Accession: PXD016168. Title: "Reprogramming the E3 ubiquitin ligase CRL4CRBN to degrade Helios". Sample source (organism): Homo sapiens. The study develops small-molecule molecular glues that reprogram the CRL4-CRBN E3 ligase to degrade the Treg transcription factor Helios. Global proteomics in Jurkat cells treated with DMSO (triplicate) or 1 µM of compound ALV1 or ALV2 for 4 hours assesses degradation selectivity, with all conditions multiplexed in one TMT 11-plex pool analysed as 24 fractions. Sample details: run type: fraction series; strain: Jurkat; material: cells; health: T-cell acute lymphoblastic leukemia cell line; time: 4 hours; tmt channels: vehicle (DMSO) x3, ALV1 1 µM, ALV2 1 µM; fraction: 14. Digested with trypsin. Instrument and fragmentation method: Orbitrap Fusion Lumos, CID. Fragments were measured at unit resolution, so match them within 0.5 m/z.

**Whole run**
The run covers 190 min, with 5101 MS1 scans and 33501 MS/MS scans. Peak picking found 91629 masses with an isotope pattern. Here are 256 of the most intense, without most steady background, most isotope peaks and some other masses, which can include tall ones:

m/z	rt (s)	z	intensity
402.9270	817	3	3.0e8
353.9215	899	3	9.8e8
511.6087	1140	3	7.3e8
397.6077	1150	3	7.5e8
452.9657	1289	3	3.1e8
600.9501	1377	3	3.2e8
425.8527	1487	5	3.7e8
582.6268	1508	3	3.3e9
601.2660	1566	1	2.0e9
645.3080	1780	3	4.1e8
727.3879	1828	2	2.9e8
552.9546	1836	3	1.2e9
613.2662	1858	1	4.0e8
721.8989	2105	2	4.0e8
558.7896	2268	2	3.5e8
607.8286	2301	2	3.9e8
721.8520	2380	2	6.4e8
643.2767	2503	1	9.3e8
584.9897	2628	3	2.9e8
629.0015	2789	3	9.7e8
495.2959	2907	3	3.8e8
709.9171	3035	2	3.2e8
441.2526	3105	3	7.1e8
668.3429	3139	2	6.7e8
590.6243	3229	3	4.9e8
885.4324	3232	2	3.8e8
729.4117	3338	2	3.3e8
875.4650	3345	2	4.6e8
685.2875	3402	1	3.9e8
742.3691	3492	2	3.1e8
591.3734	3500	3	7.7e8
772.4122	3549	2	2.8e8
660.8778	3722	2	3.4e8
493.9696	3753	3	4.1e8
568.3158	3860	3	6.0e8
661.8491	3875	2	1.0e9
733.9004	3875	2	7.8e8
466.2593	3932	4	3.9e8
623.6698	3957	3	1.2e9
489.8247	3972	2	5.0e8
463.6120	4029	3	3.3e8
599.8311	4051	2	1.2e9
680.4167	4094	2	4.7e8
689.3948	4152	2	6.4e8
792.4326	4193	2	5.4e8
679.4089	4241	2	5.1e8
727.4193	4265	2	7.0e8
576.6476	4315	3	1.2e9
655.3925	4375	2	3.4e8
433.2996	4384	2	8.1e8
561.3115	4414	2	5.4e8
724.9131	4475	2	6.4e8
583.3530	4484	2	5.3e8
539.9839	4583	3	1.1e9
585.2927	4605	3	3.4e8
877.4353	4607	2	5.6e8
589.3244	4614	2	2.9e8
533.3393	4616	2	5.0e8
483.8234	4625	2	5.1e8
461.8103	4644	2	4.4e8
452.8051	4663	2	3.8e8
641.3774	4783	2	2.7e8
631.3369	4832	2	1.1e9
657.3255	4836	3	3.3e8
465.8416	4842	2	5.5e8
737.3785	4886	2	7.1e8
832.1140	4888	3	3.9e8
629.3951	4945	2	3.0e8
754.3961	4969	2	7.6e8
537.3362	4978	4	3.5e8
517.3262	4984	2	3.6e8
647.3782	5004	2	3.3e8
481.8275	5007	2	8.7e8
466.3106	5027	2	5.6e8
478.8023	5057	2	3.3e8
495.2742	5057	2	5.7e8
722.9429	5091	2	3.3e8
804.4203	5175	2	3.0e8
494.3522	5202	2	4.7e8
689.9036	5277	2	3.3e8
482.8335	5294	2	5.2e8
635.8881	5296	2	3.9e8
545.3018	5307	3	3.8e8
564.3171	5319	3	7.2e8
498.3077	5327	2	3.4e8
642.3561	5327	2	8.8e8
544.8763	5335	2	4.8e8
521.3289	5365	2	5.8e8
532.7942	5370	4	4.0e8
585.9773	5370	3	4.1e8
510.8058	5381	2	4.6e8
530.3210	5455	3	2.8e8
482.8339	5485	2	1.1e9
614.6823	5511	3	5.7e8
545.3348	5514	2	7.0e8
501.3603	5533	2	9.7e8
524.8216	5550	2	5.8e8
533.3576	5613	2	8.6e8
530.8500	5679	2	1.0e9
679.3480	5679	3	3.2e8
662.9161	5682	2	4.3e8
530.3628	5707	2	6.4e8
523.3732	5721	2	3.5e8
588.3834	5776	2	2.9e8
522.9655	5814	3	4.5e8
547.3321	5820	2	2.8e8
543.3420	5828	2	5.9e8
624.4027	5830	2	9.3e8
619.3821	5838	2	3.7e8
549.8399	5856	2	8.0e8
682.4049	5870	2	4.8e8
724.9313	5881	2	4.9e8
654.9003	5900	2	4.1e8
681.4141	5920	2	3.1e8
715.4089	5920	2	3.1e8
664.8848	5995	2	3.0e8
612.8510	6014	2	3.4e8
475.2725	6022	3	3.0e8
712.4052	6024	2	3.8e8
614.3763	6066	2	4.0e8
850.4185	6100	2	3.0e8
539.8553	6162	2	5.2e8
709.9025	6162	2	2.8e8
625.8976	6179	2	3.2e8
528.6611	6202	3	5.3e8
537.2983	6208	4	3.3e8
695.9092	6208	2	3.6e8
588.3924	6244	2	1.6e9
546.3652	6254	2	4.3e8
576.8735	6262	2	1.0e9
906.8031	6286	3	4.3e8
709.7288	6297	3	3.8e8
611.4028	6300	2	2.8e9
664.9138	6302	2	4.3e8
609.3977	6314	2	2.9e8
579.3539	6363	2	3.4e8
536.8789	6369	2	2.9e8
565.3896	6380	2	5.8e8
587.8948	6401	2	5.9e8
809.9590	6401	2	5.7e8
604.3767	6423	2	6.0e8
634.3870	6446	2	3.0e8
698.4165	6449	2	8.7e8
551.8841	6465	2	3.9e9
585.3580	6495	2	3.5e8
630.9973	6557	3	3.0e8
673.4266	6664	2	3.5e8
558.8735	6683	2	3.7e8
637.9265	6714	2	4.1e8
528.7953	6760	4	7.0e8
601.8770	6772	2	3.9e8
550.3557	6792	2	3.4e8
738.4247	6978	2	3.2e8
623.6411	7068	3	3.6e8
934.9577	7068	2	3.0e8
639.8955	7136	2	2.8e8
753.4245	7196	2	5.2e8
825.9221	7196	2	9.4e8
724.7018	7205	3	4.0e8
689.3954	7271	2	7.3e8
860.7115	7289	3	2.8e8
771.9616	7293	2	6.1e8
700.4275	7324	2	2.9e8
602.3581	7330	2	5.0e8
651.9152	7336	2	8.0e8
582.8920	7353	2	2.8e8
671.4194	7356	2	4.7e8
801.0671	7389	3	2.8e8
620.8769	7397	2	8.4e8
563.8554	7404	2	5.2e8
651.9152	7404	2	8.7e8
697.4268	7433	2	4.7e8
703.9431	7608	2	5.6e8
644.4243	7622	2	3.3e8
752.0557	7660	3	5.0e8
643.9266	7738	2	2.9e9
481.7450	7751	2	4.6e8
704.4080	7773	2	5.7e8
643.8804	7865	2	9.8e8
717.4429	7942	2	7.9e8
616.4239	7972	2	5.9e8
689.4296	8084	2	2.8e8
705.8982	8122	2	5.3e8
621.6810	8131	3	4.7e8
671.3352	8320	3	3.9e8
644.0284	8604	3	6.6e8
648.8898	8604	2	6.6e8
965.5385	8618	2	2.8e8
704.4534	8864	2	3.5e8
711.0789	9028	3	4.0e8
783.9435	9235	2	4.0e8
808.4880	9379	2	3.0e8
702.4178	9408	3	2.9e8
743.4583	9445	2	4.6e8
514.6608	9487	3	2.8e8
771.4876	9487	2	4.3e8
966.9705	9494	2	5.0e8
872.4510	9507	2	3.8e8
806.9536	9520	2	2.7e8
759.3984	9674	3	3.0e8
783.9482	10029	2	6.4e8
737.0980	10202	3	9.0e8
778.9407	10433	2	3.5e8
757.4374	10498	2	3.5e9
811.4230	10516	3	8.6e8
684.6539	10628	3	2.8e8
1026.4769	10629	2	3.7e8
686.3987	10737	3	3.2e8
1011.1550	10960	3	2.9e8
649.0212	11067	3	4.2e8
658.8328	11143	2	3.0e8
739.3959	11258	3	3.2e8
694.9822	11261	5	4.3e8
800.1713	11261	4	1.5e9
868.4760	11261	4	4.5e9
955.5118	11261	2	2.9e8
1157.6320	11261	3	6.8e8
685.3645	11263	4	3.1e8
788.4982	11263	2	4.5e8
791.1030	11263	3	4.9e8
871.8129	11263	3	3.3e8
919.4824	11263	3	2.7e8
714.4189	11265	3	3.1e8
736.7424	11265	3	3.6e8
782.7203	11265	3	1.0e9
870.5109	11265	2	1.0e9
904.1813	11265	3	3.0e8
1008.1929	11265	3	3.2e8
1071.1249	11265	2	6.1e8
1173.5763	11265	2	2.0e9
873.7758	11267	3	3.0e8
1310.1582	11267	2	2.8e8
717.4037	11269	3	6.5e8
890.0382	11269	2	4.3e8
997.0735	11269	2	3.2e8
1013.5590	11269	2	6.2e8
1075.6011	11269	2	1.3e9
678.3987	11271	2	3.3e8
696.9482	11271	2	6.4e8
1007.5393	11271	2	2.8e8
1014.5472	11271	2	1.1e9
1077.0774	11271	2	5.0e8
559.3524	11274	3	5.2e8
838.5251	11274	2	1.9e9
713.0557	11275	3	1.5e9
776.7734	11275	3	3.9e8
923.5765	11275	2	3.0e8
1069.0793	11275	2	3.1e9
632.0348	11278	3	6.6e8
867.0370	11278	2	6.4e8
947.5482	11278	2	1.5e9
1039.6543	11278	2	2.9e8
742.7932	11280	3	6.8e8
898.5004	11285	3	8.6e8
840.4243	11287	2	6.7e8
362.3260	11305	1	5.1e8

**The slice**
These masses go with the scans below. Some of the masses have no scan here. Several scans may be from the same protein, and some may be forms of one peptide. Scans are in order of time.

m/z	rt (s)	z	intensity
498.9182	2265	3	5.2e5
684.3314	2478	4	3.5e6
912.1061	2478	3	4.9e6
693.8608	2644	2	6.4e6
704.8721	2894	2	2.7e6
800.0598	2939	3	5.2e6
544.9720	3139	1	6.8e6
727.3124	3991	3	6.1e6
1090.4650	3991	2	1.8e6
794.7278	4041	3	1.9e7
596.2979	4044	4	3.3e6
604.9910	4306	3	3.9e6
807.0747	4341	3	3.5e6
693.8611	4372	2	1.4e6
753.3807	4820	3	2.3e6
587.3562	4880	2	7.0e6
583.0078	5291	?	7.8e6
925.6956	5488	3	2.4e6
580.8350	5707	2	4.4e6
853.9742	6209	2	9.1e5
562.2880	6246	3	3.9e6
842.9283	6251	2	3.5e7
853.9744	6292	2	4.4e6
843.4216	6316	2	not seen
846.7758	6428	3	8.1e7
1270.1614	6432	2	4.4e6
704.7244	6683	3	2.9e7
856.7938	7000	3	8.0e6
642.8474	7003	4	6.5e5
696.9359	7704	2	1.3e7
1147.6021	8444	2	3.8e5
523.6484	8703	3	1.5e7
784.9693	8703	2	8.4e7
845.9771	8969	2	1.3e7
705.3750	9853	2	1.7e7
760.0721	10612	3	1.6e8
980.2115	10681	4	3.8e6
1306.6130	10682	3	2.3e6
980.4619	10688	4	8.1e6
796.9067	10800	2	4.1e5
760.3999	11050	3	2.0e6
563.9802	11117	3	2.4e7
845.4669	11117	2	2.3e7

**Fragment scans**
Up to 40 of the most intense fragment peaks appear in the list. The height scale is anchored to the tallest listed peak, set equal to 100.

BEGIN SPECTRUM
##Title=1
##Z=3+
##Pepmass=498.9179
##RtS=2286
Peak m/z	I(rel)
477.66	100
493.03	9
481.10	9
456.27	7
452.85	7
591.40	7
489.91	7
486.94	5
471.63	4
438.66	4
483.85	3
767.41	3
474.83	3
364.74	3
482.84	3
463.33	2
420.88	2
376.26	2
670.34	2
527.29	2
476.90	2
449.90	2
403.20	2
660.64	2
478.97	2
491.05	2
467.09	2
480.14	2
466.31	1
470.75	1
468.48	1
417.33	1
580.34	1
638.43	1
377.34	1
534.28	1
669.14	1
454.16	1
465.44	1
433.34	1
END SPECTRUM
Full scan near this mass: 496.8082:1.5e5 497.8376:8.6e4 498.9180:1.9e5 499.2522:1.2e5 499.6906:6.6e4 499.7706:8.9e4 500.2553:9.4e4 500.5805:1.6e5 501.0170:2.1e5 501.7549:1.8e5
Peptide: [+229.1629]-NFM[+15.9949]EHGLM[+15.9949]VR
Confidence: very strong, 99%
Matched peaks: 591.40 (y5), 364.74 (y6++ +H), 767.41 (b4), 452.85 (b5++ +H), 481.10 (b6++ +G), 463.33 (a2), 493.03 (precursor-H2O+++)

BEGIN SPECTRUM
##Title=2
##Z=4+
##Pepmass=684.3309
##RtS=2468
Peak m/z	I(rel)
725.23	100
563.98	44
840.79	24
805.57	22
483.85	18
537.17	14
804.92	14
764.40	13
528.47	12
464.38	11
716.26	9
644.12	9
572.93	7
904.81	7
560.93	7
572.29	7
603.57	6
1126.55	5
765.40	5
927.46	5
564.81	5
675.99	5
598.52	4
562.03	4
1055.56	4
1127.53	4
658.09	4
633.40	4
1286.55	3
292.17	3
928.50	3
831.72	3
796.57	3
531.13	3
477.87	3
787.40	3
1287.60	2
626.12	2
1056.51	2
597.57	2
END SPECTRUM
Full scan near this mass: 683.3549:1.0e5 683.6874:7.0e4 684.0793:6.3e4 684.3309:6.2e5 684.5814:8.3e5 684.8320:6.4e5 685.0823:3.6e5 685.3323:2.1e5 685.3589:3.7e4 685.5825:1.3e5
Peptide: [+229.1629]-ENC[+57.0215]MYQAC[+57.0215]PTQDC[+57.0215]NK[+229.1629]K[+229.1629]
Confidence: very strong, 99%
Matched peaks: 626.12 (y6++), 725.23 (y8++ +PT), 483.85 (y8+++), 804.92 (y9++ +C[+57.0215]), 537.17 (y9+++), 840.79 (y10++ +A), 560.93 (y10+++), 904.81 (y11++ +Q), 603.57 (y11+++), 633.40 (b3 +[+229.1629]-ENC[+57.0215]), 764.40 (b4 +M), 927.46 (b5 +Y), 464.38 (b5++), 1055.56 (b6 +Q), 528.47 (b6++), 1126.55 (b7 +A), 563.98 (b7++), 1286.55 (b8 +C[+57.0215]), 644.12 (b8++), 716.26 (y8-H2O++ or y8-NH3++), 765.40 (b4 13C), 928.50 (b5 13C), 1056.51 (b6 13C), 1127.53 (b7 13C), 1287.60 (b8 13C)

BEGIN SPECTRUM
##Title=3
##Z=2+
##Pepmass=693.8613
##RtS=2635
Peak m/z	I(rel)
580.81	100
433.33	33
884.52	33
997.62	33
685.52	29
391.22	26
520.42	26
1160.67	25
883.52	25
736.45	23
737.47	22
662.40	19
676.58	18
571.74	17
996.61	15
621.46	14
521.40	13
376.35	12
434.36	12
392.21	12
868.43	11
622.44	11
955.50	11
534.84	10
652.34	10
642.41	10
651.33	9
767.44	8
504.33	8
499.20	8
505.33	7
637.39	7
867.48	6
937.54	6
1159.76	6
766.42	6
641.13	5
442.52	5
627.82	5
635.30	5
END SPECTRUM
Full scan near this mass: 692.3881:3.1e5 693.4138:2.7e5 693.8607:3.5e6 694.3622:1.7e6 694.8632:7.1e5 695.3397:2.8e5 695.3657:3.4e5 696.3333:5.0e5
Peptide: NIYLM[+15.9949]DTSGK[+229.1629]
Confidence: very strong, 99%
Matched peaks: 376.35 (y1 +K[+229.1629]), 433.33 (y2 +G), 520.42 (y3 +S), 621.46 (y4 +T), 736.45 (y5 +D), 883.52 (y6 +M[+15.9949]), 442.52 (y6++), 996.61 (y7 +L), 1159.76 (y8 +Y), 391.22 (b3 +NIY), 504.33 (b4 +L), 651.33 (b5 +M[+15.9949]), 766.42 (b6 +D), 867.48 (b7 +T), 627.82 (y9-H2O++), 937.54 (b8-NH3), 434.36 (y2 13C)

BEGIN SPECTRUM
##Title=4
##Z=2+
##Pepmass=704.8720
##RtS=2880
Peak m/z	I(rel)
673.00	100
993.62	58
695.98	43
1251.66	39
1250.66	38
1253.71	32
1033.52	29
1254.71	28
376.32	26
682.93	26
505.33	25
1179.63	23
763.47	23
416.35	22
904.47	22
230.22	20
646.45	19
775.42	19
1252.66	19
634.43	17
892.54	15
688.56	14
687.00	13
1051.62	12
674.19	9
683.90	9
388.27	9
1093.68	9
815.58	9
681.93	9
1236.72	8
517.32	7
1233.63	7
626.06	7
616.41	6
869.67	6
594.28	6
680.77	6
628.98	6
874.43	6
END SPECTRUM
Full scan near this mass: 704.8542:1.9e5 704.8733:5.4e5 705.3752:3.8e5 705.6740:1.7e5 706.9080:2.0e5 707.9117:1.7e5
Peptide: [+229.1629]-WTEEEEK[+229.1629]
Confidence: very strong, 99%
Matched peaks: 376.32 (y1 +K[+229.1629]), 505.33 (y2 +E), 634.43 (y3 +E), 763.47 (y4 +E), 892.54 (y5 +E), 993.62 (y6 +T), 416.35 (b1 +[+229.1629]-W), 517.32 (b2 +T), 646.45 (b3 +E), 775.42 (b4 +E), 904.47 (b5 +E), 1033.52 (b6 +E), 616.41 (y3-H2O), 874.43 (y5-H2O), 388.27 (a1), 695.98 (precursor-H2O++)

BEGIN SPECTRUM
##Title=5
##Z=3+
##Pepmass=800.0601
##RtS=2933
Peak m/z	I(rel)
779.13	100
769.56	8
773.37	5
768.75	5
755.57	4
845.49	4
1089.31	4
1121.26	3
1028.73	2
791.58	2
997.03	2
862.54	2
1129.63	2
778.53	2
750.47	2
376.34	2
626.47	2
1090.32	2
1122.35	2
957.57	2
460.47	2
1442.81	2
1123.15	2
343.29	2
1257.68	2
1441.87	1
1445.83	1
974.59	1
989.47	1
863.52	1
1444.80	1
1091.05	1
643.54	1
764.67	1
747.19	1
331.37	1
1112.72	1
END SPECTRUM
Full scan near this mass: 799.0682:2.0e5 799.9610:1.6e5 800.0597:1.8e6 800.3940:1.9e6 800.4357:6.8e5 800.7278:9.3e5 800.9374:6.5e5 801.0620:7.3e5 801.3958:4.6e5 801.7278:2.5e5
Peptide: [+229.1629]-LM[+15.9949]EQDTC[+57.0215]NLEEEERK[+229.1629]
Confidence: strong, 90%
Matched peaks: 768.75 (y10++), 1028.73 (y14++), 862.54 (b5), 773.37 (y4-NH3), 845.49 (b5-NH3), 863.52 (b5 13C)

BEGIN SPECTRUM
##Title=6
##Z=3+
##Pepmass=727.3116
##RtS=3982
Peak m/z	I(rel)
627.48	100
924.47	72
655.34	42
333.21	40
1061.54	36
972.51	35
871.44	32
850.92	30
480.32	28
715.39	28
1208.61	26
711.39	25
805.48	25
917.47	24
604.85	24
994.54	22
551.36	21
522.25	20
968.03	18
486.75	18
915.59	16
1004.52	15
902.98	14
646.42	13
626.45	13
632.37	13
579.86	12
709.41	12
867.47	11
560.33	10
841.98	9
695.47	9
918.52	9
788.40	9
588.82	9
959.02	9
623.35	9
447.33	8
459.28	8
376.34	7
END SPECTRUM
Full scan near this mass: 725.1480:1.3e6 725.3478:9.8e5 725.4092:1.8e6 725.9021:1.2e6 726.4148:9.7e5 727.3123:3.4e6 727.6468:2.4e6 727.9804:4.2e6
Peptide: [+229.1629]-EANEDESGFTC[+57.0215]C[+57.0215]AFSAR
Confidence: very strong, 99%
Matched peaks: 333.21 (y3 +SAR), 480.32 (y4 +F), 551.36 (y5 +A), 711.39 (y6 +C[+57.0215]), 871.44 (y7 +C[+57.0215]), 972.51 (y8 +T), 486.75 (y8++), 560.33 (y9++ +F), 588.82 (y10++ +G), 632.37 (y11++ +S), 788.40 (b5), 917.47 (b6 +E), 459.28 (b6++), 1004.52 (b7 +S), 1061.54 (b8 +G), 1208.61 (b9 +F), 604.85 (b9++), 655.34 (b10++ +T), 850.92 (b13++ +C[+57.0215]C[+57.0215]A), 924.47 (b14++ +F), 968.03 (b15++ +S), 579.86 (y10-H2O++), 623.35 (y11-H2O++), 522.25 (b8-H2O++), 646.42 (b10-H2O++), 841.98 (b13-H2O++), 915.59 (b14-H2O++), 959.02 (b15-H2O++), 994.54 (b16-H2O++), 918.52 (b6 13C)

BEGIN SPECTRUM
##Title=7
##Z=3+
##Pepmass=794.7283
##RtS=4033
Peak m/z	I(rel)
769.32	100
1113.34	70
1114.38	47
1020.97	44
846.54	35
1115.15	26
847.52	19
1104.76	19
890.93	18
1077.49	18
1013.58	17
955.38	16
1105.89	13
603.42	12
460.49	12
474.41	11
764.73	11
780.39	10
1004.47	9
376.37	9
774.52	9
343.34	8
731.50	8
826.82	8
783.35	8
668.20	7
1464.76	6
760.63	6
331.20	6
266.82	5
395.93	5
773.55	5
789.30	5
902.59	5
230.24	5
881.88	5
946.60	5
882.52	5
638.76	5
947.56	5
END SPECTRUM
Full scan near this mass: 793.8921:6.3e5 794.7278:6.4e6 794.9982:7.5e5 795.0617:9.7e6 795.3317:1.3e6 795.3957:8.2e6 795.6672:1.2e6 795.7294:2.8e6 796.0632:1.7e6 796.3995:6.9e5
Peptide: [+229.1629]-LMEQDTC[+57.0215]NLEEEERK[+229.1629]
Confidence: very strong, 99%
Matched peaks: 376.37 (y1 +K[+229.1629]), 266.82 (y2++ +R), 331.20 (y3++ +E), 395.93 (y4++ +E), 460.49 (y5++ +E), 638.76 (y8++ +NLE), 769.32 (y10++ +TC[+57.0215]), 826.82 (y11++ +D), 955.38 (y13++ +EQ), 343.34 (b1 +[+229.1629]-L), 474.41 (b2 +M), 603.42 (b3 +E), 731.50 (b4 +Q), 846.54 (b5 +D), 947.56 (b6 +T), 668.20 (b9++ +C[+57.0215]NL), 773.55 (y4-NH3), 902.59 (y5-NH3), 847.52 (b5 13C)

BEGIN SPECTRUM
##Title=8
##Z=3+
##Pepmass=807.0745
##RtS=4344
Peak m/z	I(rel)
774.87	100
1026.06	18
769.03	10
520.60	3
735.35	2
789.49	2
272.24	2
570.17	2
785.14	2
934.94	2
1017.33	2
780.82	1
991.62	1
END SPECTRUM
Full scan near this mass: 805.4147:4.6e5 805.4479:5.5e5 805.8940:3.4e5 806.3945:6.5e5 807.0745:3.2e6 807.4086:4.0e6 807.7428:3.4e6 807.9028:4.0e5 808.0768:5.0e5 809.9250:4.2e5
Peptide: [+229.1629]-RPGQSFHVNSEVNSVLS[+79.9663]PR
Confidence: weak, 40%
Other possibilities: [+229.1629]-RPGQSFHVNS[+79.9663]EVNSVLSPR - very weak, 15%; [+229.1629]-RPGQSFHVNSEVNS[+79.9663]VLSPR - very weak, 10%; something else - very weak, 35%
Positional isomers that this scan does not fully resolve.
Matched peaks under the best match: 272.24 (y2 +PR), 520.60 (b7++), 735.35 (b11++), 774.87 (precursor-H3PO4+++)

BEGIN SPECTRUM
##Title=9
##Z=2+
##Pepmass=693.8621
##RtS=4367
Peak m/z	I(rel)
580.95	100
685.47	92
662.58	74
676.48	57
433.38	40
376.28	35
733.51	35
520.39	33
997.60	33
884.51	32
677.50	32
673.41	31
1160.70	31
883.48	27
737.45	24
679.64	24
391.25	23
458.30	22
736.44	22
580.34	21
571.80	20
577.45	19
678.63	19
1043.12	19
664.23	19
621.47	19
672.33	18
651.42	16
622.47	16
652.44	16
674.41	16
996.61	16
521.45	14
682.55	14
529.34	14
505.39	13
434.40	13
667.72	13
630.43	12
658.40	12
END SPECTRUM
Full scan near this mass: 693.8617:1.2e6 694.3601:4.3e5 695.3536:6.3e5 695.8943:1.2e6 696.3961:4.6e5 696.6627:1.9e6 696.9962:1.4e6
The same precursor as scan 3, but 29 min later. The peaks in common include that scan's b5, y1, y2, y3, y4, y5, y6 and y7.
Peptide: NIYLM[+15.9949]DTSGK[+229.1629]
Confidence: very strong, 99%
Matched peaks: 376.28 (y1 +K[+229.1629]), 433.38 (y2 +G), 520.39 (y3 +S), 621.47 (y4 +T), 736.44 (y5 +D), 883.48 (y6 +M[+15.9949]), 996.61 (y7 +L), 580.34 (y8++ +Y), 391.25 (b3 +NIY), 651.42 (b5 +LM[+15.9949]), 434.40 (y2 13C), 521.45 (y3 13C)

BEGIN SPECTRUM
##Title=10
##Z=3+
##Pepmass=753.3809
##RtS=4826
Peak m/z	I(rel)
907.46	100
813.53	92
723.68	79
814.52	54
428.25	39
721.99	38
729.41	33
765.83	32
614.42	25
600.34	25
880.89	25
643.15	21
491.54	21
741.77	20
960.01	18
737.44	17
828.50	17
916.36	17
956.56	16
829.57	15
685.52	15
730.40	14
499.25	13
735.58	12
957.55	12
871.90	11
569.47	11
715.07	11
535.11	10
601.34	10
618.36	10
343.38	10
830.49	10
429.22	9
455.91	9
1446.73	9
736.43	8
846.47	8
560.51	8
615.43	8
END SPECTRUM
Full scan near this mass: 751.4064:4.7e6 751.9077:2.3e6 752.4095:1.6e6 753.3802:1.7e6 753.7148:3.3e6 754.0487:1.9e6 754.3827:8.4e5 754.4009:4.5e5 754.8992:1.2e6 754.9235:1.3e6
Peptide: [+229.1629]-SSPIAQPASSFQVETASQGH
Confidence: strong, 90%
Matched peaks: 428.25 (y4), 499.25 (y5 +A), 600.34 (y6 +T), 729.41 (y7 +E), 828.50 (y8 +V), 956.56 (y9 +Q), 723.68 (y14++), 614.42 (b4), 685.52 (b5 +A), 343.38 (b5++), 813.53 (b6 +Q), 455.91 (b7++ +P), 491.54 (b8++ +A), 765.83 (b13++), 880.89 (b15++ +ET), 916.36 (b16++ +A), 569.47 (b10-H2O++), 643.15 (b11-H2O++), 429.22 (y4 13C), 601.34 (y6 13C), 615.43 (b4 13C), 730.40 (y7 13C), 814.52 (b6 13C), 957.55 (y9 13C)

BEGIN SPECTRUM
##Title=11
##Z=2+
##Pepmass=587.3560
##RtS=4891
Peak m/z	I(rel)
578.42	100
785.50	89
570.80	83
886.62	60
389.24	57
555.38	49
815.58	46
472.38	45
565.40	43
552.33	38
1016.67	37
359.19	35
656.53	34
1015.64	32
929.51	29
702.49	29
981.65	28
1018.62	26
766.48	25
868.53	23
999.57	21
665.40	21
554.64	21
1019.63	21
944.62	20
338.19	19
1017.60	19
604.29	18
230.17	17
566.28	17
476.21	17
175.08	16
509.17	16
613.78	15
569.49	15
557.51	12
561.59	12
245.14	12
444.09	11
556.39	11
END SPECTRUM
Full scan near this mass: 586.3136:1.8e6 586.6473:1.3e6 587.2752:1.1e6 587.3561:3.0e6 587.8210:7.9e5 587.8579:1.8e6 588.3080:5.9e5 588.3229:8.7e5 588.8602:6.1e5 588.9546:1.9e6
Peptide: [+229.1629]-EILAETIR
Confidence: very strong, 99%
Matched peaks: 175.08 (y1 +R), 389.24 (y3 +TI), 702.49 (y6 +LAE), 815.58 (y7 +I), 359.19 (b1 +[+229.1629]-E), 472.38 (b2 +I), 656.53 (b4 +LA), 785.50 (b5 +E), 886.62 (b6 +T), 999.57 (b7 +I), 868.53 (b6-H2O), 981.65 (b7-H2O), 557.51 (a3), 578.42 (precursor-H2O++)

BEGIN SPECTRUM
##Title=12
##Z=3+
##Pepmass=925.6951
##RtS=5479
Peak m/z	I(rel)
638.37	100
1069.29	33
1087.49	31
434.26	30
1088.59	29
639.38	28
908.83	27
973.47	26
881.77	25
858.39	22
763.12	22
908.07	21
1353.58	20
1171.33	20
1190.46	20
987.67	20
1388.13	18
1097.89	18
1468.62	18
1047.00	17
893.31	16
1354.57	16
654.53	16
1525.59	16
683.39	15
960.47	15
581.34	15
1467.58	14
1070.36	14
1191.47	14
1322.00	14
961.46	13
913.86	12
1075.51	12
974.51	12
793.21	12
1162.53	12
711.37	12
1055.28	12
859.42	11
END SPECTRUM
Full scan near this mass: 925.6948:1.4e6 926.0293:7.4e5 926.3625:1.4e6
Peptide: no reliable match

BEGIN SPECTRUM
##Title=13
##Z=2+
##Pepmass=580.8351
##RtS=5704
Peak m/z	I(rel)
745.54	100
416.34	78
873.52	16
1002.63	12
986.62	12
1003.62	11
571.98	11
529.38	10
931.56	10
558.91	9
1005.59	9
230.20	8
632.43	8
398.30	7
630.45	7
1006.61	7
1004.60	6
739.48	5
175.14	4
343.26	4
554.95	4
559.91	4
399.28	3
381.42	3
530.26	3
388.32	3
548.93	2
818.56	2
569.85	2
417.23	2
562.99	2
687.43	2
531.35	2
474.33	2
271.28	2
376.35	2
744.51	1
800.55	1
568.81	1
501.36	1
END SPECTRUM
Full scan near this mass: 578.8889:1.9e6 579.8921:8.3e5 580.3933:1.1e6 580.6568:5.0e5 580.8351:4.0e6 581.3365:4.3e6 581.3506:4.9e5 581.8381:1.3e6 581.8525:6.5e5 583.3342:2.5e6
Peptide: [+229.1629]-WITDQLR
Confidence: very strong, 99%
Matched peaks: 175.14 (y1 +R), 632.43 (y5), 745.54 (y6 +I), 529.38 (b2 +[+229.1629]-WI), 630.45 (b3 +T), 873.52 (b5 +DQ), 986.62 (b6 +L), 398.30 (y3-H2O), 388.32 (a1), 501.36 (a2), 416.34 (y3 or b1), 571.98 (precursor-H2O++), 530.26 (b2 13C)

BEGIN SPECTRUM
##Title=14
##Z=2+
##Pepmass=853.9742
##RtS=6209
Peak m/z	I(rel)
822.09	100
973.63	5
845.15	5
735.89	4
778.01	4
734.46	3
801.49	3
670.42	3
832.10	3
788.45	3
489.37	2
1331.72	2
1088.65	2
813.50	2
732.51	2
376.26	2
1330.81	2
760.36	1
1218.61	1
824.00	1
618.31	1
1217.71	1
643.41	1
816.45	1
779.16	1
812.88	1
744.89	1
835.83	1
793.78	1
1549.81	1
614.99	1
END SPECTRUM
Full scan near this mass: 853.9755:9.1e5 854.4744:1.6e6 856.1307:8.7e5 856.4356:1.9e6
Peptide: [+229.1629]-M[+15.9949]IEDLQNELK[+229.1629]
Confidence: strong, 90%
Matched peaks: 489.37 (y2 +LK[+229.1629]), 732.51 (y4 +NE), 973.63 (y6 +LQ), 734.46 (b4), 1218.61 (b8), 1331.72 (b9 +L), 845.15 (precursor-H2O++)

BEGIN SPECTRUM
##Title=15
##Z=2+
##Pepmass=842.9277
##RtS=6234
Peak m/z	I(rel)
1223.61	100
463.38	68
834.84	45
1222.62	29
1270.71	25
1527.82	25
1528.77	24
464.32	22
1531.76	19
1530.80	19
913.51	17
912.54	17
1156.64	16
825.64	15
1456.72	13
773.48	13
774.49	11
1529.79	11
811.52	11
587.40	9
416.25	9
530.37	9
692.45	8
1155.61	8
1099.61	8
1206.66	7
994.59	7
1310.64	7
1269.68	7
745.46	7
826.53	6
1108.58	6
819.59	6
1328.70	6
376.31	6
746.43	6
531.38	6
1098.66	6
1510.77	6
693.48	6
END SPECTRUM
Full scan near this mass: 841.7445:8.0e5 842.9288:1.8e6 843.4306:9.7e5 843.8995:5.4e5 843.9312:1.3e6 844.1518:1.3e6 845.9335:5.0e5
Peptide: [+229.1629]-WNGWGYNDSK[+229.1629]
Confidence: very strong, 99%
Matched peaks: 376.31 (y1 +K[+229.1629]), 463.38 (y2 +S), 692.45 (y4 +ND), 912.54 (y6 +GY), 1098.66 (y7 +W), 1155.61 (y8 +G), 1269.68 (y9 +N), 416.25 (b1 +[+229.1629]-W), 530.37 (b2 +N), 587.40 (b3 +G), 773.48 (b4 +W), 1222.62 (b8), 745.46 (a4), 834.84 (precursor-NH3++), 464.32 (y2 13C)

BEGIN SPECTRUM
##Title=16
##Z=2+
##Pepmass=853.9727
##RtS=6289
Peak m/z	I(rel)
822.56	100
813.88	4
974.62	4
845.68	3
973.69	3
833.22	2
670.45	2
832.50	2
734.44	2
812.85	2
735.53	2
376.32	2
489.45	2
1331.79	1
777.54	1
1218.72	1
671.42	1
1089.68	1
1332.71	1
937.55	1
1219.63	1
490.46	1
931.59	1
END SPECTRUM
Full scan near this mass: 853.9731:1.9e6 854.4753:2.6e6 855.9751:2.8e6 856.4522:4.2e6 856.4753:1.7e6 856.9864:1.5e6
The same precursor as scan 14. Shared peaks include scan 14's b4, b8, b9, y2 and y6.
Peptide: [+229.1629]-M[+15.9949]IEDLQNELK[+229.1629]
Confidence: strong, 90%
Matched peaks: 489.45 (y2 +LK[+229.1629]), 973.69 (y6), 734.44 (b4), 1089.68 (b7 +LQN), 1218.72 (b8 +E), 1331.79 (b9 +L), 1219.63 (b8 13C), 1332.71 (b9 13C)

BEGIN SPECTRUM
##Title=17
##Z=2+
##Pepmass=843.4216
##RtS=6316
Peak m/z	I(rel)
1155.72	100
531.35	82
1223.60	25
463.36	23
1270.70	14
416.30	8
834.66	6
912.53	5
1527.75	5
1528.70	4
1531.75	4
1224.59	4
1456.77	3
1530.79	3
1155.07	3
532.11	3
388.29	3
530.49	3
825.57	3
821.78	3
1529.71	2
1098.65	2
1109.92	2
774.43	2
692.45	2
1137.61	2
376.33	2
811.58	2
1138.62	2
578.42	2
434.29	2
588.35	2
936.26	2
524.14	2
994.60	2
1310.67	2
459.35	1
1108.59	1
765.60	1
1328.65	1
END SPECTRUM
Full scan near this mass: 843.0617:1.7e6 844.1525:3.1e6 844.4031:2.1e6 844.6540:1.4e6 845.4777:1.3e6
Relative to scan 15, this peptide measures about 0.99 Da heavier. The peaks in common include scan 15's b1, y1, y2, y4, y6, y7 and y8.
Peptide: [+229.1629]-WN[+0.9840]GWGYNDSK[+229.1629]
Confidence: very strong, 99%
Matched peaks: 376.33 (y1 +K[+229.1629]), 463.36 (y2 +S), 578.42 (y3 +D), 692.45 (y4 +N), 912.53 (y6 +GY), 1098.65 (y7 +W), 1155.72 (y8 +G), 1270.70 (y9 +N[+0.9840]), 416.30 (b1 +[+229.1629]-W), 531.35 (b2 +N[+0.9840]), 588.35 (b3 +G), 774.43 (b4 +W), 994.60 (b6 +GY), 1108.59 (b7 +N), 1223.60 (b8 +D), 1310.67 (b9 +S), 1137.61 (y8-H2O), 388.29 (a1), 834.66 (precursor-H2O++), 1224.59 (b8 13C)

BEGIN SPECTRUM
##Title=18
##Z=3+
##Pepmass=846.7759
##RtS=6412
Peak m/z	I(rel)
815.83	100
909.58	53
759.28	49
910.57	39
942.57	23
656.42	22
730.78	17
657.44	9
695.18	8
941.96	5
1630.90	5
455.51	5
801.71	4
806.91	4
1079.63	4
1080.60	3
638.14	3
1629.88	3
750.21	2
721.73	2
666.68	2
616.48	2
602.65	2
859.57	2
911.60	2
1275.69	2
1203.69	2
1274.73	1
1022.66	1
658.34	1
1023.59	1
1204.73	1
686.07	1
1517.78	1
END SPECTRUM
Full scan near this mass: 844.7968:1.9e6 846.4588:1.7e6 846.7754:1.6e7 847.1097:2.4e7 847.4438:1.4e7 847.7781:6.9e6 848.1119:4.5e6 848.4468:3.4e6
Peptide: [+229.1629]-SSLVNESEGAAGGAGIPGVPGAGAGAR
Confidence: strong, 90%
Matched peaks: 656.42 (y8), 909.58 (y11 +PGV), 455.51 (y11++), 1022.66 (y12 +I), 1079.63 (y13 +G), 616.48 (b4), 859.57 (b6 +NE), 1203.69 (b10), 1274.73 (b11 +A), 638.14 (b11++), 695.18 (b13++ +GG), 730.78 (b14++ +A), 759.28 (b15++ +G), 1629.88 (b16 +I), 815.83 (b16++), 941.96 (b19++ +PGV), 721.73 (b14-H2O++), 750.21 (b15-H2O++), 657.44 (y8 13C), 910.57 (y11 13C), 1204.73 (b10 13C)

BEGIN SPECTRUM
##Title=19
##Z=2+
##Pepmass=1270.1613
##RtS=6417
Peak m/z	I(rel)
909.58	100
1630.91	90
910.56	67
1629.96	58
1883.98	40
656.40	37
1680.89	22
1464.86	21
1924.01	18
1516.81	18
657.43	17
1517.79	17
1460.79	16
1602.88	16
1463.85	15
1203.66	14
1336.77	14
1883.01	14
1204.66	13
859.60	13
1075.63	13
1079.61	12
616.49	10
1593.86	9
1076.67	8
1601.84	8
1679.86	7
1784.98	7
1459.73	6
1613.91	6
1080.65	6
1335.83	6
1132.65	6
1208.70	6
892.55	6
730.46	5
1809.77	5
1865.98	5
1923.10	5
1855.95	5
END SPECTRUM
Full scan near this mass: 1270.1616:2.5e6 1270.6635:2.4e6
Peptide: [+229.1629]-SSLVNESEGAAGGAGIPGVPGAGAGAR selected as M+1
Confidence: strong, 90%
Matched peaks: 656.40 (y8), 909.58 (y11 +PGV), 1079.61 (y13 +GI), 1335.83 (y17), 1463.85 (y19 +GA), 1679.86 (y21 +SE), 1923.10 (y23 +NE), 616.49 (b4), 730.46 (b5 +N), 859.60 (b6 +E), 1075.63 (b8 +SE), 1132.65 (b9 +G), 1203.66 (b10 +A), 1459.73 (b14), 1516.81 (b15 +G), 1629.96 (b16 +I), 1883.01 (b19 +PGV), 892.55 (y11-NH3), 1865.98 (b19-NH3), 1601.84 (a16), 657.43 (y8 13C), 910.56 (y11 13C), 1076.67 (b8 13C), 1080.65 (y13 13C), 1204.66 (b10 13C), 1517.79 (b15 13C)

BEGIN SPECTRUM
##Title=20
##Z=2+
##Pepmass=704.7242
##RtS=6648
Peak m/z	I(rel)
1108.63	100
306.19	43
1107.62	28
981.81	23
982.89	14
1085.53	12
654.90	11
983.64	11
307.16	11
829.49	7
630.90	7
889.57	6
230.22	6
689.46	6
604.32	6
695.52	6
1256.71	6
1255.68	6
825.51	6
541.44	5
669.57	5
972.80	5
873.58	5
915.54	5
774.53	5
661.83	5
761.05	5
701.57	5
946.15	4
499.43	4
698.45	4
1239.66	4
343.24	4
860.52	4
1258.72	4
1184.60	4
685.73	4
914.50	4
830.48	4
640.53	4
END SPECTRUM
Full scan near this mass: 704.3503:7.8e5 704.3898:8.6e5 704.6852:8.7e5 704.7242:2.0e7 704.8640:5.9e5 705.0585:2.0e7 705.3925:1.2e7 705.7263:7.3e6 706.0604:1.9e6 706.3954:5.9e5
Peptide: no reliable match

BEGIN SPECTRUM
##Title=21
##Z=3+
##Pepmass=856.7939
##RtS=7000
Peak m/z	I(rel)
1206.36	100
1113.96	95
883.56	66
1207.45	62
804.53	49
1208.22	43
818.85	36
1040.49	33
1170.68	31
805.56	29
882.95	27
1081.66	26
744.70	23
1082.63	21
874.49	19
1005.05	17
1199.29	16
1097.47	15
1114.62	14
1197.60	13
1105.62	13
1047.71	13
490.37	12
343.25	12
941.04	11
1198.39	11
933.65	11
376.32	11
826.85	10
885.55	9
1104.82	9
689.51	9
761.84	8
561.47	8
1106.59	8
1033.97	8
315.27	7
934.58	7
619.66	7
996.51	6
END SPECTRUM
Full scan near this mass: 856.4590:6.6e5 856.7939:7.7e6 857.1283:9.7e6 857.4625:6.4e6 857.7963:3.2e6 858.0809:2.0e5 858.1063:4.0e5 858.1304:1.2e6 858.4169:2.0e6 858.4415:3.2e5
Peptide: [+229.1629]-IFAQDENGINRPVC[+57.0215]SYVK[+229.1629]
Confidence: very strong, 99%
Matched peaks: 376.32 (y1 +K[+229.1629]), 885.55 (y5), 1081.66 (y7 +PV), 619.66 (y8++ +R), 761.84 (y11++ +GIN), 818.85 (y12++ +N), 882.95 (y13++ +E), 1040.49 (y16++ +AQD), 1113.96 (y17++ +F), 343.25 (b1 +[+229.1629]-I), 490.37 (b2 +F), 561.47 (b3 +A), 689.51 (b4 +Q), 804.53 (b5 +D), 933.65 (b6 +E), 744.70 (b11++), 1097.47 (b17++), 315.27 (a1), 1047.71 (b16++ or b7), 805.56 (b5 13C), 934.58 (b6 13C), 1082.63 (y7 13C)

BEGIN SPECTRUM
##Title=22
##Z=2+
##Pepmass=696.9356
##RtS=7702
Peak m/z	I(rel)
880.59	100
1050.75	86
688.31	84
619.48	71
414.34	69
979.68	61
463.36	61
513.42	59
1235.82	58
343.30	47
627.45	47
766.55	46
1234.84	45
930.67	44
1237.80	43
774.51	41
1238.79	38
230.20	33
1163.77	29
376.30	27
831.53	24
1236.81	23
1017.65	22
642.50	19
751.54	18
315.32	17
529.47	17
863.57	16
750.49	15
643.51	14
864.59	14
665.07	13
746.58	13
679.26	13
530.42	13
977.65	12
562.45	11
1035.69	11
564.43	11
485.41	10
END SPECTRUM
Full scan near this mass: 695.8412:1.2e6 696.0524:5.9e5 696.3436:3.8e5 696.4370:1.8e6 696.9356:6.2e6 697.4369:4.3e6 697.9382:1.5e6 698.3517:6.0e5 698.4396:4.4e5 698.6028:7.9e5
Peptide: [+229.1629]-LAVNFGVSK[+229.1629]
Confidence: very strong, 99%
Matched peaks: 376.30 (y1 +K[+229.1629]), 463.36 (y2 +S), 562.45 (y3 +V), 619.48 (y4 +G), 766.55 (y5 +F), 880.59 (y6 +N), 979.68 (y7 +V), 1050.75 (y8 +A), 343.30 (b1 +[+229.1629]-L), 414.34 (b2 +A), 513.42 (b3 +V), 627.45 (b4 +N), 774.51 (b5 +F), 831.53 (b6 +G), 930.67 (b7 +V), 1017.65 (b8 +S), 863.57 (y6-NH3), 315.32 (a1), 485.41 (a3), 688.31 (precursor-H2O++)

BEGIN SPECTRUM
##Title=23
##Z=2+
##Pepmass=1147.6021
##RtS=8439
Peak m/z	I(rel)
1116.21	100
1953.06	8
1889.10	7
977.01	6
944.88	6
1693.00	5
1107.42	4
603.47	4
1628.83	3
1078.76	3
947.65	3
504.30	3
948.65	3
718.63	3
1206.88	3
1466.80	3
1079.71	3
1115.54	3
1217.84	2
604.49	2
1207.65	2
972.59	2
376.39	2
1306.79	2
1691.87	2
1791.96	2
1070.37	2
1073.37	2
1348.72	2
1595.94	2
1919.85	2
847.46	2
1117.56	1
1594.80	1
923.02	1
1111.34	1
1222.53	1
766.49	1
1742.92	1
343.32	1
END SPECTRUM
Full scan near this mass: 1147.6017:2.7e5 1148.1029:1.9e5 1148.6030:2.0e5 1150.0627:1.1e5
Peptide: [+229.1629]-LPLM[+15.9949]EC[+57.0215]VQMTQDVQK[+229.1629]
Confidence: strong, 90%
Matched peaks: 376.39 (y1 +K[+229.1629]), 504.30 (y2 +Q), 603.47 (y3 +V), 718.63 (y4 +D), 947.65 (y6 +TQ), 1078.76 (y7 +M), 1206.88 (y8 +Q), 343.32 (b1 +[+229.1629]-L), 1691.87 (b12), 1079.71 (y7 13C)

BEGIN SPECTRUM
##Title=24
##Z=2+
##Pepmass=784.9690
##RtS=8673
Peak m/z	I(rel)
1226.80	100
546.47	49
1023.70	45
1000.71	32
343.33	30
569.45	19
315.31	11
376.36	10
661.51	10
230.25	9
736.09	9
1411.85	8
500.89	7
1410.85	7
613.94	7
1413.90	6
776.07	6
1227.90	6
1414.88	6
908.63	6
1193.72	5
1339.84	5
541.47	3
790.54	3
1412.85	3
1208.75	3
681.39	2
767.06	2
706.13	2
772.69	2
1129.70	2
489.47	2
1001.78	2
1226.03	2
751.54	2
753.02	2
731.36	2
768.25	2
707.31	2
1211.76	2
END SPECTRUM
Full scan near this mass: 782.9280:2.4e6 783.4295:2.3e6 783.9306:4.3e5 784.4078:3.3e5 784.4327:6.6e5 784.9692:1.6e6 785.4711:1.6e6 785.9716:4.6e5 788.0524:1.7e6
Peptide: [+229.1629]-LPEPLEDGLK[+229.1629]
Confidence: very strong, 99%
Matched peaks: 376.36 (y1 +K[+229.1629]), 489.47 (y2 +L), 546.47 (y3 +G), 661.51 (y4 +D), 790.54 (y5 +E), 1000.71 (y7 +PL), 500.89 (y7++), 1129.70 (y8 +E), 1226.80 (y9 +P), 613.94 (y9++), 343.33 (b1 +[+229.1629]-L), 569.45 (b3 +PE), 908.63 (b6 +PLE), 1023.70 (b7 +D), 1193.72 (b9 +GL), 1208.75 (y9-H2O), 315.31 (a1), 541.47 (a3), 776.07 (precursor-H2O++), 1001.78 (y7 13C), 1227.90 (y9 13C)

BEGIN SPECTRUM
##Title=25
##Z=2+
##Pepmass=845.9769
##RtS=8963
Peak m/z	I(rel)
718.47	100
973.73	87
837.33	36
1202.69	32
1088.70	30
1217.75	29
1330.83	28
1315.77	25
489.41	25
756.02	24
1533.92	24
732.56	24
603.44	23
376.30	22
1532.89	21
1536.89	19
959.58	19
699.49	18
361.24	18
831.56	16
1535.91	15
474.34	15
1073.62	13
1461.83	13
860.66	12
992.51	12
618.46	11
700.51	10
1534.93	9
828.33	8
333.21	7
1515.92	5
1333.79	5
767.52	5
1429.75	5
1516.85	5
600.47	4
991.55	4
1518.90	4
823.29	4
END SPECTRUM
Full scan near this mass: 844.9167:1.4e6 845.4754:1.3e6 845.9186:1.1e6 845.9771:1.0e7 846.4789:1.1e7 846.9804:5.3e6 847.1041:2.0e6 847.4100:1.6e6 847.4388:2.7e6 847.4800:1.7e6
Against scan 16, this peptide measures about 15.99 Da lighter. Shared peaks include scan 16's y2 and y6. Shifted by that mass: scan 16's b4 to 718.47, b7 to 1073.62, b8 to 1202.69, b9 to 1315.77.
Peptide: [+229.1629]-MIEDLQNELK[+229.1629]
Confidence: very strong, 99%
Matched peaks: 376.30 (y1 +K[+229.1629]), 489.41 (y2 +L), 618.46 (y3 +E), 732.56 (y4 +N), 860.66 (y5 +Q), 973.73 (y6 +L), 1088.70 (y7 +D), 1217.75 (y8 +E), 1330.83 (y9 +I), 361.24 (b1 +[+229.1629]-M), 474.34 (b2 +I), 603.44 (b3 +E), 718.47 (b4 +D), 831.56 (b5 +L), 959.58 (b6 +Q), 1073.62 (b7 +N), 1202.69 (b8 +E), 1315.77 (b9 +L), 600.47 (y3-H2O), 333.21 (a1), 837.33 (precursor-H2O++)

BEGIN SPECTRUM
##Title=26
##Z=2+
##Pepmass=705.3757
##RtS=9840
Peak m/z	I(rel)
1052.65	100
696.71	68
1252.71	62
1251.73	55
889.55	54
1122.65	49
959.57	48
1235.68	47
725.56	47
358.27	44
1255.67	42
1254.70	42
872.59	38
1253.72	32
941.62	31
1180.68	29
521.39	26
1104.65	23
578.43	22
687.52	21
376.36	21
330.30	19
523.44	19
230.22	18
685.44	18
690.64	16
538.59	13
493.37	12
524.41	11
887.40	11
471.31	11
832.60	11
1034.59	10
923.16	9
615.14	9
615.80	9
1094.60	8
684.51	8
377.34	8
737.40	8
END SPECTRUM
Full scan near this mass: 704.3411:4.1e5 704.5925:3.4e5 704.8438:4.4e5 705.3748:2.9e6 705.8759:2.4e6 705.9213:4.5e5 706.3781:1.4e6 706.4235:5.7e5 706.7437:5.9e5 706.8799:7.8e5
Peptide: [+229.1629]-QYGFFSYLR
Confidence: very strong, 99%
Matched peaks: 685.44 (y5), 832.60 (y6 +F), 889.55 (y7 +G), 1052.65 (y8 +Y), 358.27 (b1 +[+229.1629]-Q), 521.39 (b2 +Y), 578.43 (b3 +G), 725.56 (b4 +F), 872.59 (b5 +F), 959.57 (b6 +S), 1122.65 (b7 +Y), 1235.68 (b8 +L), 1034.59 (y8-H2O), 941.62 (b6-H2O), 1104.65 (b7-H2O), 330.30 (a1), 493.37 (a2), 1094.60 (a7), 696.71 (precursor-H2O++)

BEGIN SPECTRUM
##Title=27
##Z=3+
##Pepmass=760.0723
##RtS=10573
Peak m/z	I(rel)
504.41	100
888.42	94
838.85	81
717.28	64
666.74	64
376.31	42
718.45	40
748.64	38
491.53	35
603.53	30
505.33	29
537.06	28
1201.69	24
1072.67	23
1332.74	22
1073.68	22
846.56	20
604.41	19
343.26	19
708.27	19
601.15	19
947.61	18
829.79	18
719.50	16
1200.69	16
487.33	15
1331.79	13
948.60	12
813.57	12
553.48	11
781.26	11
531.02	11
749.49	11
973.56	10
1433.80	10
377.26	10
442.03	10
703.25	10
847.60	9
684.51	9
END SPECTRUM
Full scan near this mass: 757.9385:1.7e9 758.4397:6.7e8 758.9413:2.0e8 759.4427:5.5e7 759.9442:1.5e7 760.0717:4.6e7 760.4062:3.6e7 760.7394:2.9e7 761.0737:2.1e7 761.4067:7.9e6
Compared with scan 23, the neutral mass is about 15.99 Da lighter. Recurring here: scan 23's b1, y1, y2, y3, y4 and y6.
Peptide: [+229.1629]-LPLMEC[+57.0215]VQMTQDVQK[+229.1629]
Confidence: very strong, 99%
Matched peaks: 376.31 (y1 +K[+229.1629]), 504.41 (y2 +Q), 603.53 (y3 +V), 718.45 (y4 +D), 846.56 (y5 +Q), 947.61 (y6 +T), 343.26 (b1 +[+229.1629]-L), 553.48 (b3 +PL), 684.51 (b4 +M), 813.57 (b5 +E), 973.56 (b6 +C[+57.0215]), 1072.67 (b7 +V), 537.06 (b7++), 1200.69 (b8 +Q), 601.15 (b8++), 1331.79 (b9 +M), 666.74 (b9++), 717.28 (b10++ +T), 781.26 (b11++ +Q), 838.85 (b12++ +D), 888.42 (b13++ +V), 531.02 (y7-H2O++), 487.33 (y2-NH3 or b6++), 377.26 (y1 13C), 505.33 (y2 13C), 719.50 (y4 13C), 847.60 (y5 13C), 948.60 (y6 13C)

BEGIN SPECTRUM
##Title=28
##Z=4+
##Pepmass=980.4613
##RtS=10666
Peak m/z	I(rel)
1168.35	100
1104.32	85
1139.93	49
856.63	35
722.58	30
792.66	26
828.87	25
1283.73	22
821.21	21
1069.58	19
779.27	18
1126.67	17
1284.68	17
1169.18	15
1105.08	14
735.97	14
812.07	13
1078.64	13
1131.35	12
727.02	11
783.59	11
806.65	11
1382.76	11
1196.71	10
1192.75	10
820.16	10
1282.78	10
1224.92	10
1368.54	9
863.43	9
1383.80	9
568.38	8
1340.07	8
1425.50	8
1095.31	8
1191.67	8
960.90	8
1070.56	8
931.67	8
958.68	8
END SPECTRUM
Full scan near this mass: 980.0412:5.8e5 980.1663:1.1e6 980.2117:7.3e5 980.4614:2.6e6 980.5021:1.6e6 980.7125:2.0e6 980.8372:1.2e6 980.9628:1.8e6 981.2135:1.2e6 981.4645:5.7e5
Peptide: [+229.1629]-PQLDSGGGGAGGGDDLGAPDELLAFQDEGEEQDDK[+229.1629] selected as M+1
Confidence: strong, 90%
Matched peaks: 863.43 (y5), 1104.32 (y17++), 1168.35 (y19++ +GA), 1224.92 (y20++ +L), 1340.07 (y22++ +DD), 1368.54 (y23++ +G), 1425.50 (y25++ +GG), 568.38 (b3 +[+229.1629]-PQL), 1069.58 (b10), 1126.67 (b11 +G), 821.21 (b17++), 856.63 (b18++ +A), 812.07 (b17-H2O++), 1139.93 (y18++ or b23++), 1070.56 (b10 13C)

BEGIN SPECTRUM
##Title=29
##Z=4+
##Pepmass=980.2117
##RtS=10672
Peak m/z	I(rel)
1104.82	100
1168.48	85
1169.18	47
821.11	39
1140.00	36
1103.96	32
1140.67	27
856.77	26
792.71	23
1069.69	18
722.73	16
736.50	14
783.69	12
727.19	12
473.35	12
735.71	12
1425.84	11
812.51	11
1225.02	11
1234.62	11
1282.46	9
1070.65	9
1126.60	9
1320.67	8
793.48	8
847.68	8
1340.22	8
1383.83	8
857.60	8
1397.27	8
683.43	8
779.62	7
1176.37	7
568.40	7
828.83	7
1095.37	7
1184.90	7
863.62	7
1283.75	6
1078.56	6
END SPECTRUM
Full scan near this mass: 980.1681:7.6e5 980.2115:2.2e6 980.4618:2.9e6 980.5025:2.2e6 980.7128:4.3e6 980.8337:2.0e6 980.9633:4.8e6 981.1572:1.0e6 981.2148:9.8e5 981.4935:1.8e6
Peptide: [+229.1629]-PQLDSGGGGAGGGDDLGAPDELLAFQDEGEEQDDK[+229.1629]
Confidence: strong, 90%
Matched peaks: 863.62 (y5), 1103.96 (y17++), 1168.48 (y19++ +GA), 1225.02 (y20++ +L), 1282.46 (y21++ +D), 568.40 (b3 +[+229.1629]-PQL), 683.43 (b4 +D), 1069.69 (b10), 1126.60 (b11 +G), 821.11 (b17++), 856.77 (b18++ +A), 473.35 (y2-H2O), 847.68 (b18-H2O++), 1140.00 (b23++ or y18++), 1070.65 (b10 13C)

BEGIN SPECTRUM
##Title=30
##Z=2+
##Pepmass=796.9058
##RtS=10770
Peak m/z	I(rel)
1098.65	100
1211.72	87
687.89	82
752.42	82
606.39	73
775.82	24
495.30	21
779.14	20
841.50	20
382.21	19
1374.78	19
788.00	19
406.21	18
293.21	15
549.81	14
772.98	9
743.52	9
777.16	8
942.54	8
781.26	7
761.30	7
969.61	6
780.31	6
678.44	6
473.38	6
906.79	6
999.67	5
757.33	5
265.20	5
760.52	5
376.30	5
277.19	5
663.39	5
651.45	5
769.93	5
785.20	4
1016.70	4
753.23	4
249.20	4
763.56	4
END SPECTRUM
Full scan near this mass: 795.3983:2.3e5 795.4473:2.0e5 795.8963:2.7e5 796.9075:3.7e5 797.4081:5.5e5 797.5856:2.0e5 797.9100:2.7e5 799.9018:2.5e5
Peptide: [+229.1629]-GLDYYTGVIYEA
Confidence: very strong, 99%
Matched peaks: 382.21 (y3 +YEA), 495.30 (y4 +I), 651.45 (y6 +GV), 752.42 (y7 +T), 678.44 (b4), 841.50 (b5 +Y), 942.54 (b6 +T), 999.67 (b7 +G), 1098.65 (b8 +V), 1211.72 (b9 +I), 1374.78 (b10 +Y), 788.00 (precursor-H2O++), 753.23 (y7 13C)

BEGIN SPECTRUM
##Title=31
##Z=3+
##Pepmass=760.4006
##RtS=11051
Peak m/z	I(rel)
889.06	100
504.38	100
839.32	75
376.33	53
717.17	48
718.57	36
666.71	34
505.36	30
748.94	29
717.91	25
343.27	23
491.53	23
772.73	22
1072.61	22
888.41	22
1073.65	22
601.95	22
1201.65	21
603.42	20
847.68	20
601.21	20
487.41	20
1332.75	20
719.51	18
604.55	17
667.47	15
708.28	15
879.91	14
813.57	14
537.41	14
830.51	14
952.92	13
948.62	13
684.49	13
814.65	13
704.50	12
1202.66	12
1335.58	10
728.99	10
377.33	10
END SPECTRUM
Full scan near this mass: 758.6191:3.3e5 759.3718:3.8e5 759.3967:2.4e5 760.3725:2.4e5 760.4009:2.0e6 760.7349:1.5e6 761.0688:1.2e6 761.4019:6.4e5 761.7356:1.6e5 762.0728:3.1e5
Relative to scan 27, this peptide measures about 0.98 Da heavier. The peaks in common include scan 27's b9++, b10++, b12++, b13++, y1, y2, y3 and y4.
Peptide: [+229.1629]-LPLMEC[+57.0215]VQ[+0.9840]MTQDVQK[+229.1629]
Confidence: moderate, 65%
Other possibilities: [+229.1629]-LPLMEC[+57.0215]VQMTQ[+0.9840]DVQK[+229.1629] - very weak, 30%
Positional isomers that this scan does not fully resolve.
Matched peaks under the best match: 376.33 (y1 +K[+229.1629]), 504.38 (y2 +Q), 603.42 (y3 +V), 718.57 (y4 +D), 343.27 (b1 +[+229.1629]-L), 684.49 (b4 +PLM), 813.57 (b5 +E), 1072.61 (b7 +C[+57.0215]V), 1201.65 (b8 +Q[+0.9840]), 601.21 (b8++), 1332.75 (b9 +M), 666.71 (b9++), 717.17 (b10++ +T), 839.32 (b12++ +QD), 888.41 (b13++ +V), 952.92 (b14++ +Q), 487.41 (b6++ or y2-NH3), 377.33 (y1 13C), 505.36 (y2 13C), 719.51 (y4 13C), 1202.66 (b8 13C)

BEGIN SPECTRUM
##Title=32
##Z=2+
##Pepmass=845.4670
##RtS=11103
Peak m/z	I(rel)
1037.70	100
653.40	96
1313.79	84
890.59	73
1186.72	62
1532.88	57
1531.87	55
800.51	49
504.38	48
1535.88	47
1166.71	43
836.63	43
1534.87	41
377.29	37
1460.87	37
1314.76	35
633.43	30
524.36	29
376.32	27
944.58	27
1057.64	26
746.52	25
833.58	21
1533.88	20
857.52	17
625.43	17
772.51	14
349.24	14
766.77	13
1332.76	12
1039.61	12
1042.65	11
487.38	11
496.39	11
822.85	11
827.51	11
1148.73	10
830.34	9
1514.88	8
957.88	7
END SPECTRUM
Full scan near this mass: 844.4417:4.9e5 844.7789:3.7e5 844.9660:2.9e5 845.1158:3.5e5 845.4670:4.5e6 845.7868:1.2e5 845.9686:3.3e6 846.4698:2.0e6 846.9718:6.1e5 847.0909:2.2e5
Peptide: [+229.1629]-FFEFGSLEQK[+229.1629]
Confidence: very strong, 99%
Matched peaks: 376.32 (y1 +K[+229.1629]), 504.38 (y2 +Q), 633.43 (y3 +E), 746.52 (y4 +L), 833.58 (y5 +S), 890.59 (y6 +G), 1037.70 (y7 +F), 1166.71 (y8 +E), 1313.79 (y9 +F), 377.29 (b1 +[+229.1629]-F), 524.36 (b2 +F), 653.40 (b3 +E), 800.51 (b4 +F), 857.52 (b5 +G), 944.58 (b6 +S), 1057.64 (b7 +L), 1186.72 (b8 +E), 487.38 (y2-NH3), 1148.73 (y8-H2O), 1039.61 (b7-H2O), 349.24 (a1), 496.39 (a2), 625.43 (a3), 772.51 (a4), 836.63 (precursor-H2O++)

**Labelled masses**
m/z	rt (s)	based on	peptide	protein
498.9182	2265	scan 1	[+229.1629]-NFM[+15.9949]EHGLM[+15.9949]VR	UVRAG
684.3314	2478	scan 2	[+229.1629]-ENC[+57.0215]MYQAC[+57.0215]PTQDC[+57.0215]NK[+229.1629]K[+229.1629]	RPA1
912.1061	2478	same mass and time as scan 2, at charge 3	[+229.1629]-ENC[+57.0215]MYQAC[+57.0215]PTQDC[+57.0215]NK[+229.1629]K[+229.1629]	RPA1
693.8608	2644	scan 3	NIYLM[+15.9949]DTSGK[+229.1629]	RPA1
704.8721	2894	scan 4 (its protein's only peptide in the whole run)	[+229.1629]-WTEEEEK[+229.1629]	DMTF1 (rests on one peptide)
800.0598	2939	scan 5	[+229.1629]-LM[+15.9949]EQDTC[+57.0215]NLEEEERK[+229.1629]	SMC5
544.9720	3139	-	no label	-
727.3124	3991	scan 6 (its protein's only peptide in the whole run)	[+229.1629]-EANEDESGFTC[+57.0215]C[+57.0215]AFSAR	DCAF1 (rests on one peptide)
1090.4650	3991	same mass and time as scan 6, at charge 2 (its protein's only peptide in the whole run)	[+229.1629]-EANEDESGFTC[+57.0215]C[+57.0215]AFSAR	DCAF1 (rests on one peptide)
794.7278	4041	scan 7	[+229.1629]-LMEQDTC[+57.0215]NLEEEERK[+229.1629]	SMC5
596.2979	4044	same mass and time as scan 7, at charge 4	[+229.1629]-LMEQDTC[+57.0215]NLEEEERK[+229.1629]	SMC5
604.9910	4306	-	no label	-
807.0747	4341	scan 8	[+229.1629]-RPGQSFHVNSEVNSVLS[+79.9663]PR (only a guess)	PUM1, if the peptide is right
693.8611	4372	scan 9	NIYLM[+15.9949]DTSGK[+229.1629]	RPA1
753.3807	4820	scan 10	[+229.1629]-SSPIAQPASSFQVETASQGH	XRN1
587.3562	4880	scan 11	[+229.1629]-EILAETIR	CEP76
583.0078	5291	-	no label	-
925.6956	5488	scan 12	no label	-
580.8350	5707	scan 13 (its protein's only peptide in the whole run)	[+229.1629]-WITDQLR	ATG14 (rests on one peptide)
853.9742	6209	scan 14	[+229.1629]-M[+15.9949]IEDLQNELK[+229.1629]	SMC5
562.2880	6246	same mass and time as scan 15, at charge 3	[+229.1629]-WNGWGYNDSK[+229.1629]	AGPS
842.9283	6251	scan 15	[+229.1629]-WNGWGYNDSK[+229.1629]	AGPS
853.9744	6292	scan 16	[+229.1629]-M[+15.9949]IEDLQNELK[+229.1629]	SMC5
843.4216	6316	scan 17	[+229.1629]-WN[+0.9840]GWGYNDSK[+229.1629]	AGPS
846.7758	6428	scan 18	[+229.1629]-SSLVNESEGAAGGAGIPGVPGAGAGAR	TCF7
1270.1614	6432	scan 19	[+229.1629]-SSLVNESEGAAGGAGIPGVPGAGAGAR selected as M+1	TCF7
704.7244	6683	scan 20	no label	-
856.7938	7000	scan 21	[+229.1629]-IFAQDENGINRPVC[+57.0215]SYVK[+229.1629]	CEP76
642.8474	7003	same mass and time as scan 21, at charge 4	[+229.1629]-IFAQDENGINRPVC[+57.0215]SYVK[+229.1629]	CEP76
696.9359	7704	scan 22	[+229.1629]-LAVNFGVSK[+229.1629]	XRN1
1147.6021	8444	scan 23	[+229.1629]-LPLM[+15.9949]EC[+57.0215]VQMTQDVQK[+229.1629]	PFKP
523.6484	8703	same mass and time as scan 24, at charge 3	[+229.1629]-LPEPLEDGLK[+229.1629]	TCF7
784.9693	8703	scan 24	[+229.1629]-LPEPLEDGLK[+229.1629]	TCF7
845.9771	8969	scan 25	[+229.1629]-MIEDLQNELK[+229.1629]	SMC5
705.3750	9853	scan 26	[+229.1629]-QYGFFSYLR	SMC5
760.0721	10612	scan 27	[+229.1629]-LPLMEC[+57.0215]VQMTQDVQK[+229.1629]	PFKP
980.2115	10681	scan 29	[+229.1629]-PQLDSGGGGAGGGDDLGAPDELLAFQDEGEEQDDK[+229.1629]	TCF7
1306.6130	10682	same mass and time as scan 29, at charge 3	[+229.1629]-PQLDSGGGGAGGGDDLGAPDELLAFQDEGEEQDDK[+229.1629]	TCF7
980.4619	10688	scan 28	[+229.1629]-PQLDSGGGGAGGGDDLGAPDELLAFQDEGEEQDDK[+229.1629] selected as M+1	TCF7
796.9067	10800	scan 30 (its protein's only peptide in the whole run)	[+229.1629]-GLDYYTGVIYEA	HARS2 (or a close relative) (rests on one peptide)
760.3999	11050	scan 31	[+229.1629]-LPLMEC[+57.0215]VQ[+0.9840]MTQDVQK[+229.1629] (site uncertain)	PFKP
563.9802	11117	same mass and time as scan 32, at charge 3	[+229.1629]-FFEFGSLEQK[+229.1629]	PUM1
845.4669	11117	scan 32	[+229.1629]-FFEFGSLEQK[+229.1629]	PUM1

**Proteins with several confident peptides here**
- Scans 2, 3 and 9: 2 peptides of Replication protein A 70 kDa DNA-binding subunit (RPA1, P27694). These scans cover residues 345-354 and 474-489 of its 616 residues.
- Scans 5, 7, 14, 16, 25 and 26: 3 peptides of Structural maintenance of chromosomes protein 5 (SMC5, Q8IY18). These scans cover residues 379-388, 559-567 and 720-734 of its 1101 residues.
- Scans 10 and 22: 2 peptides of 5'-3' exoribonuclease 1 (XRN1, Q8IZH2). These scans cover residues 1656-1675 and 1695-1703 of its 1706 residues.
- Scans 11 and 21: 2 peptides of Centrosomal protein of 76 kDa (CEP76, Q8TAP6). These scans cover residues 30-37 and 308-325 of its 659 residues.
- Scans 18, 19, 24, 28 and 29: 3 peptides of Transcription factor 7 (TCF7, P36402). These scans cover residues 2-36, 53-79 and 99-108 of its 384 residues.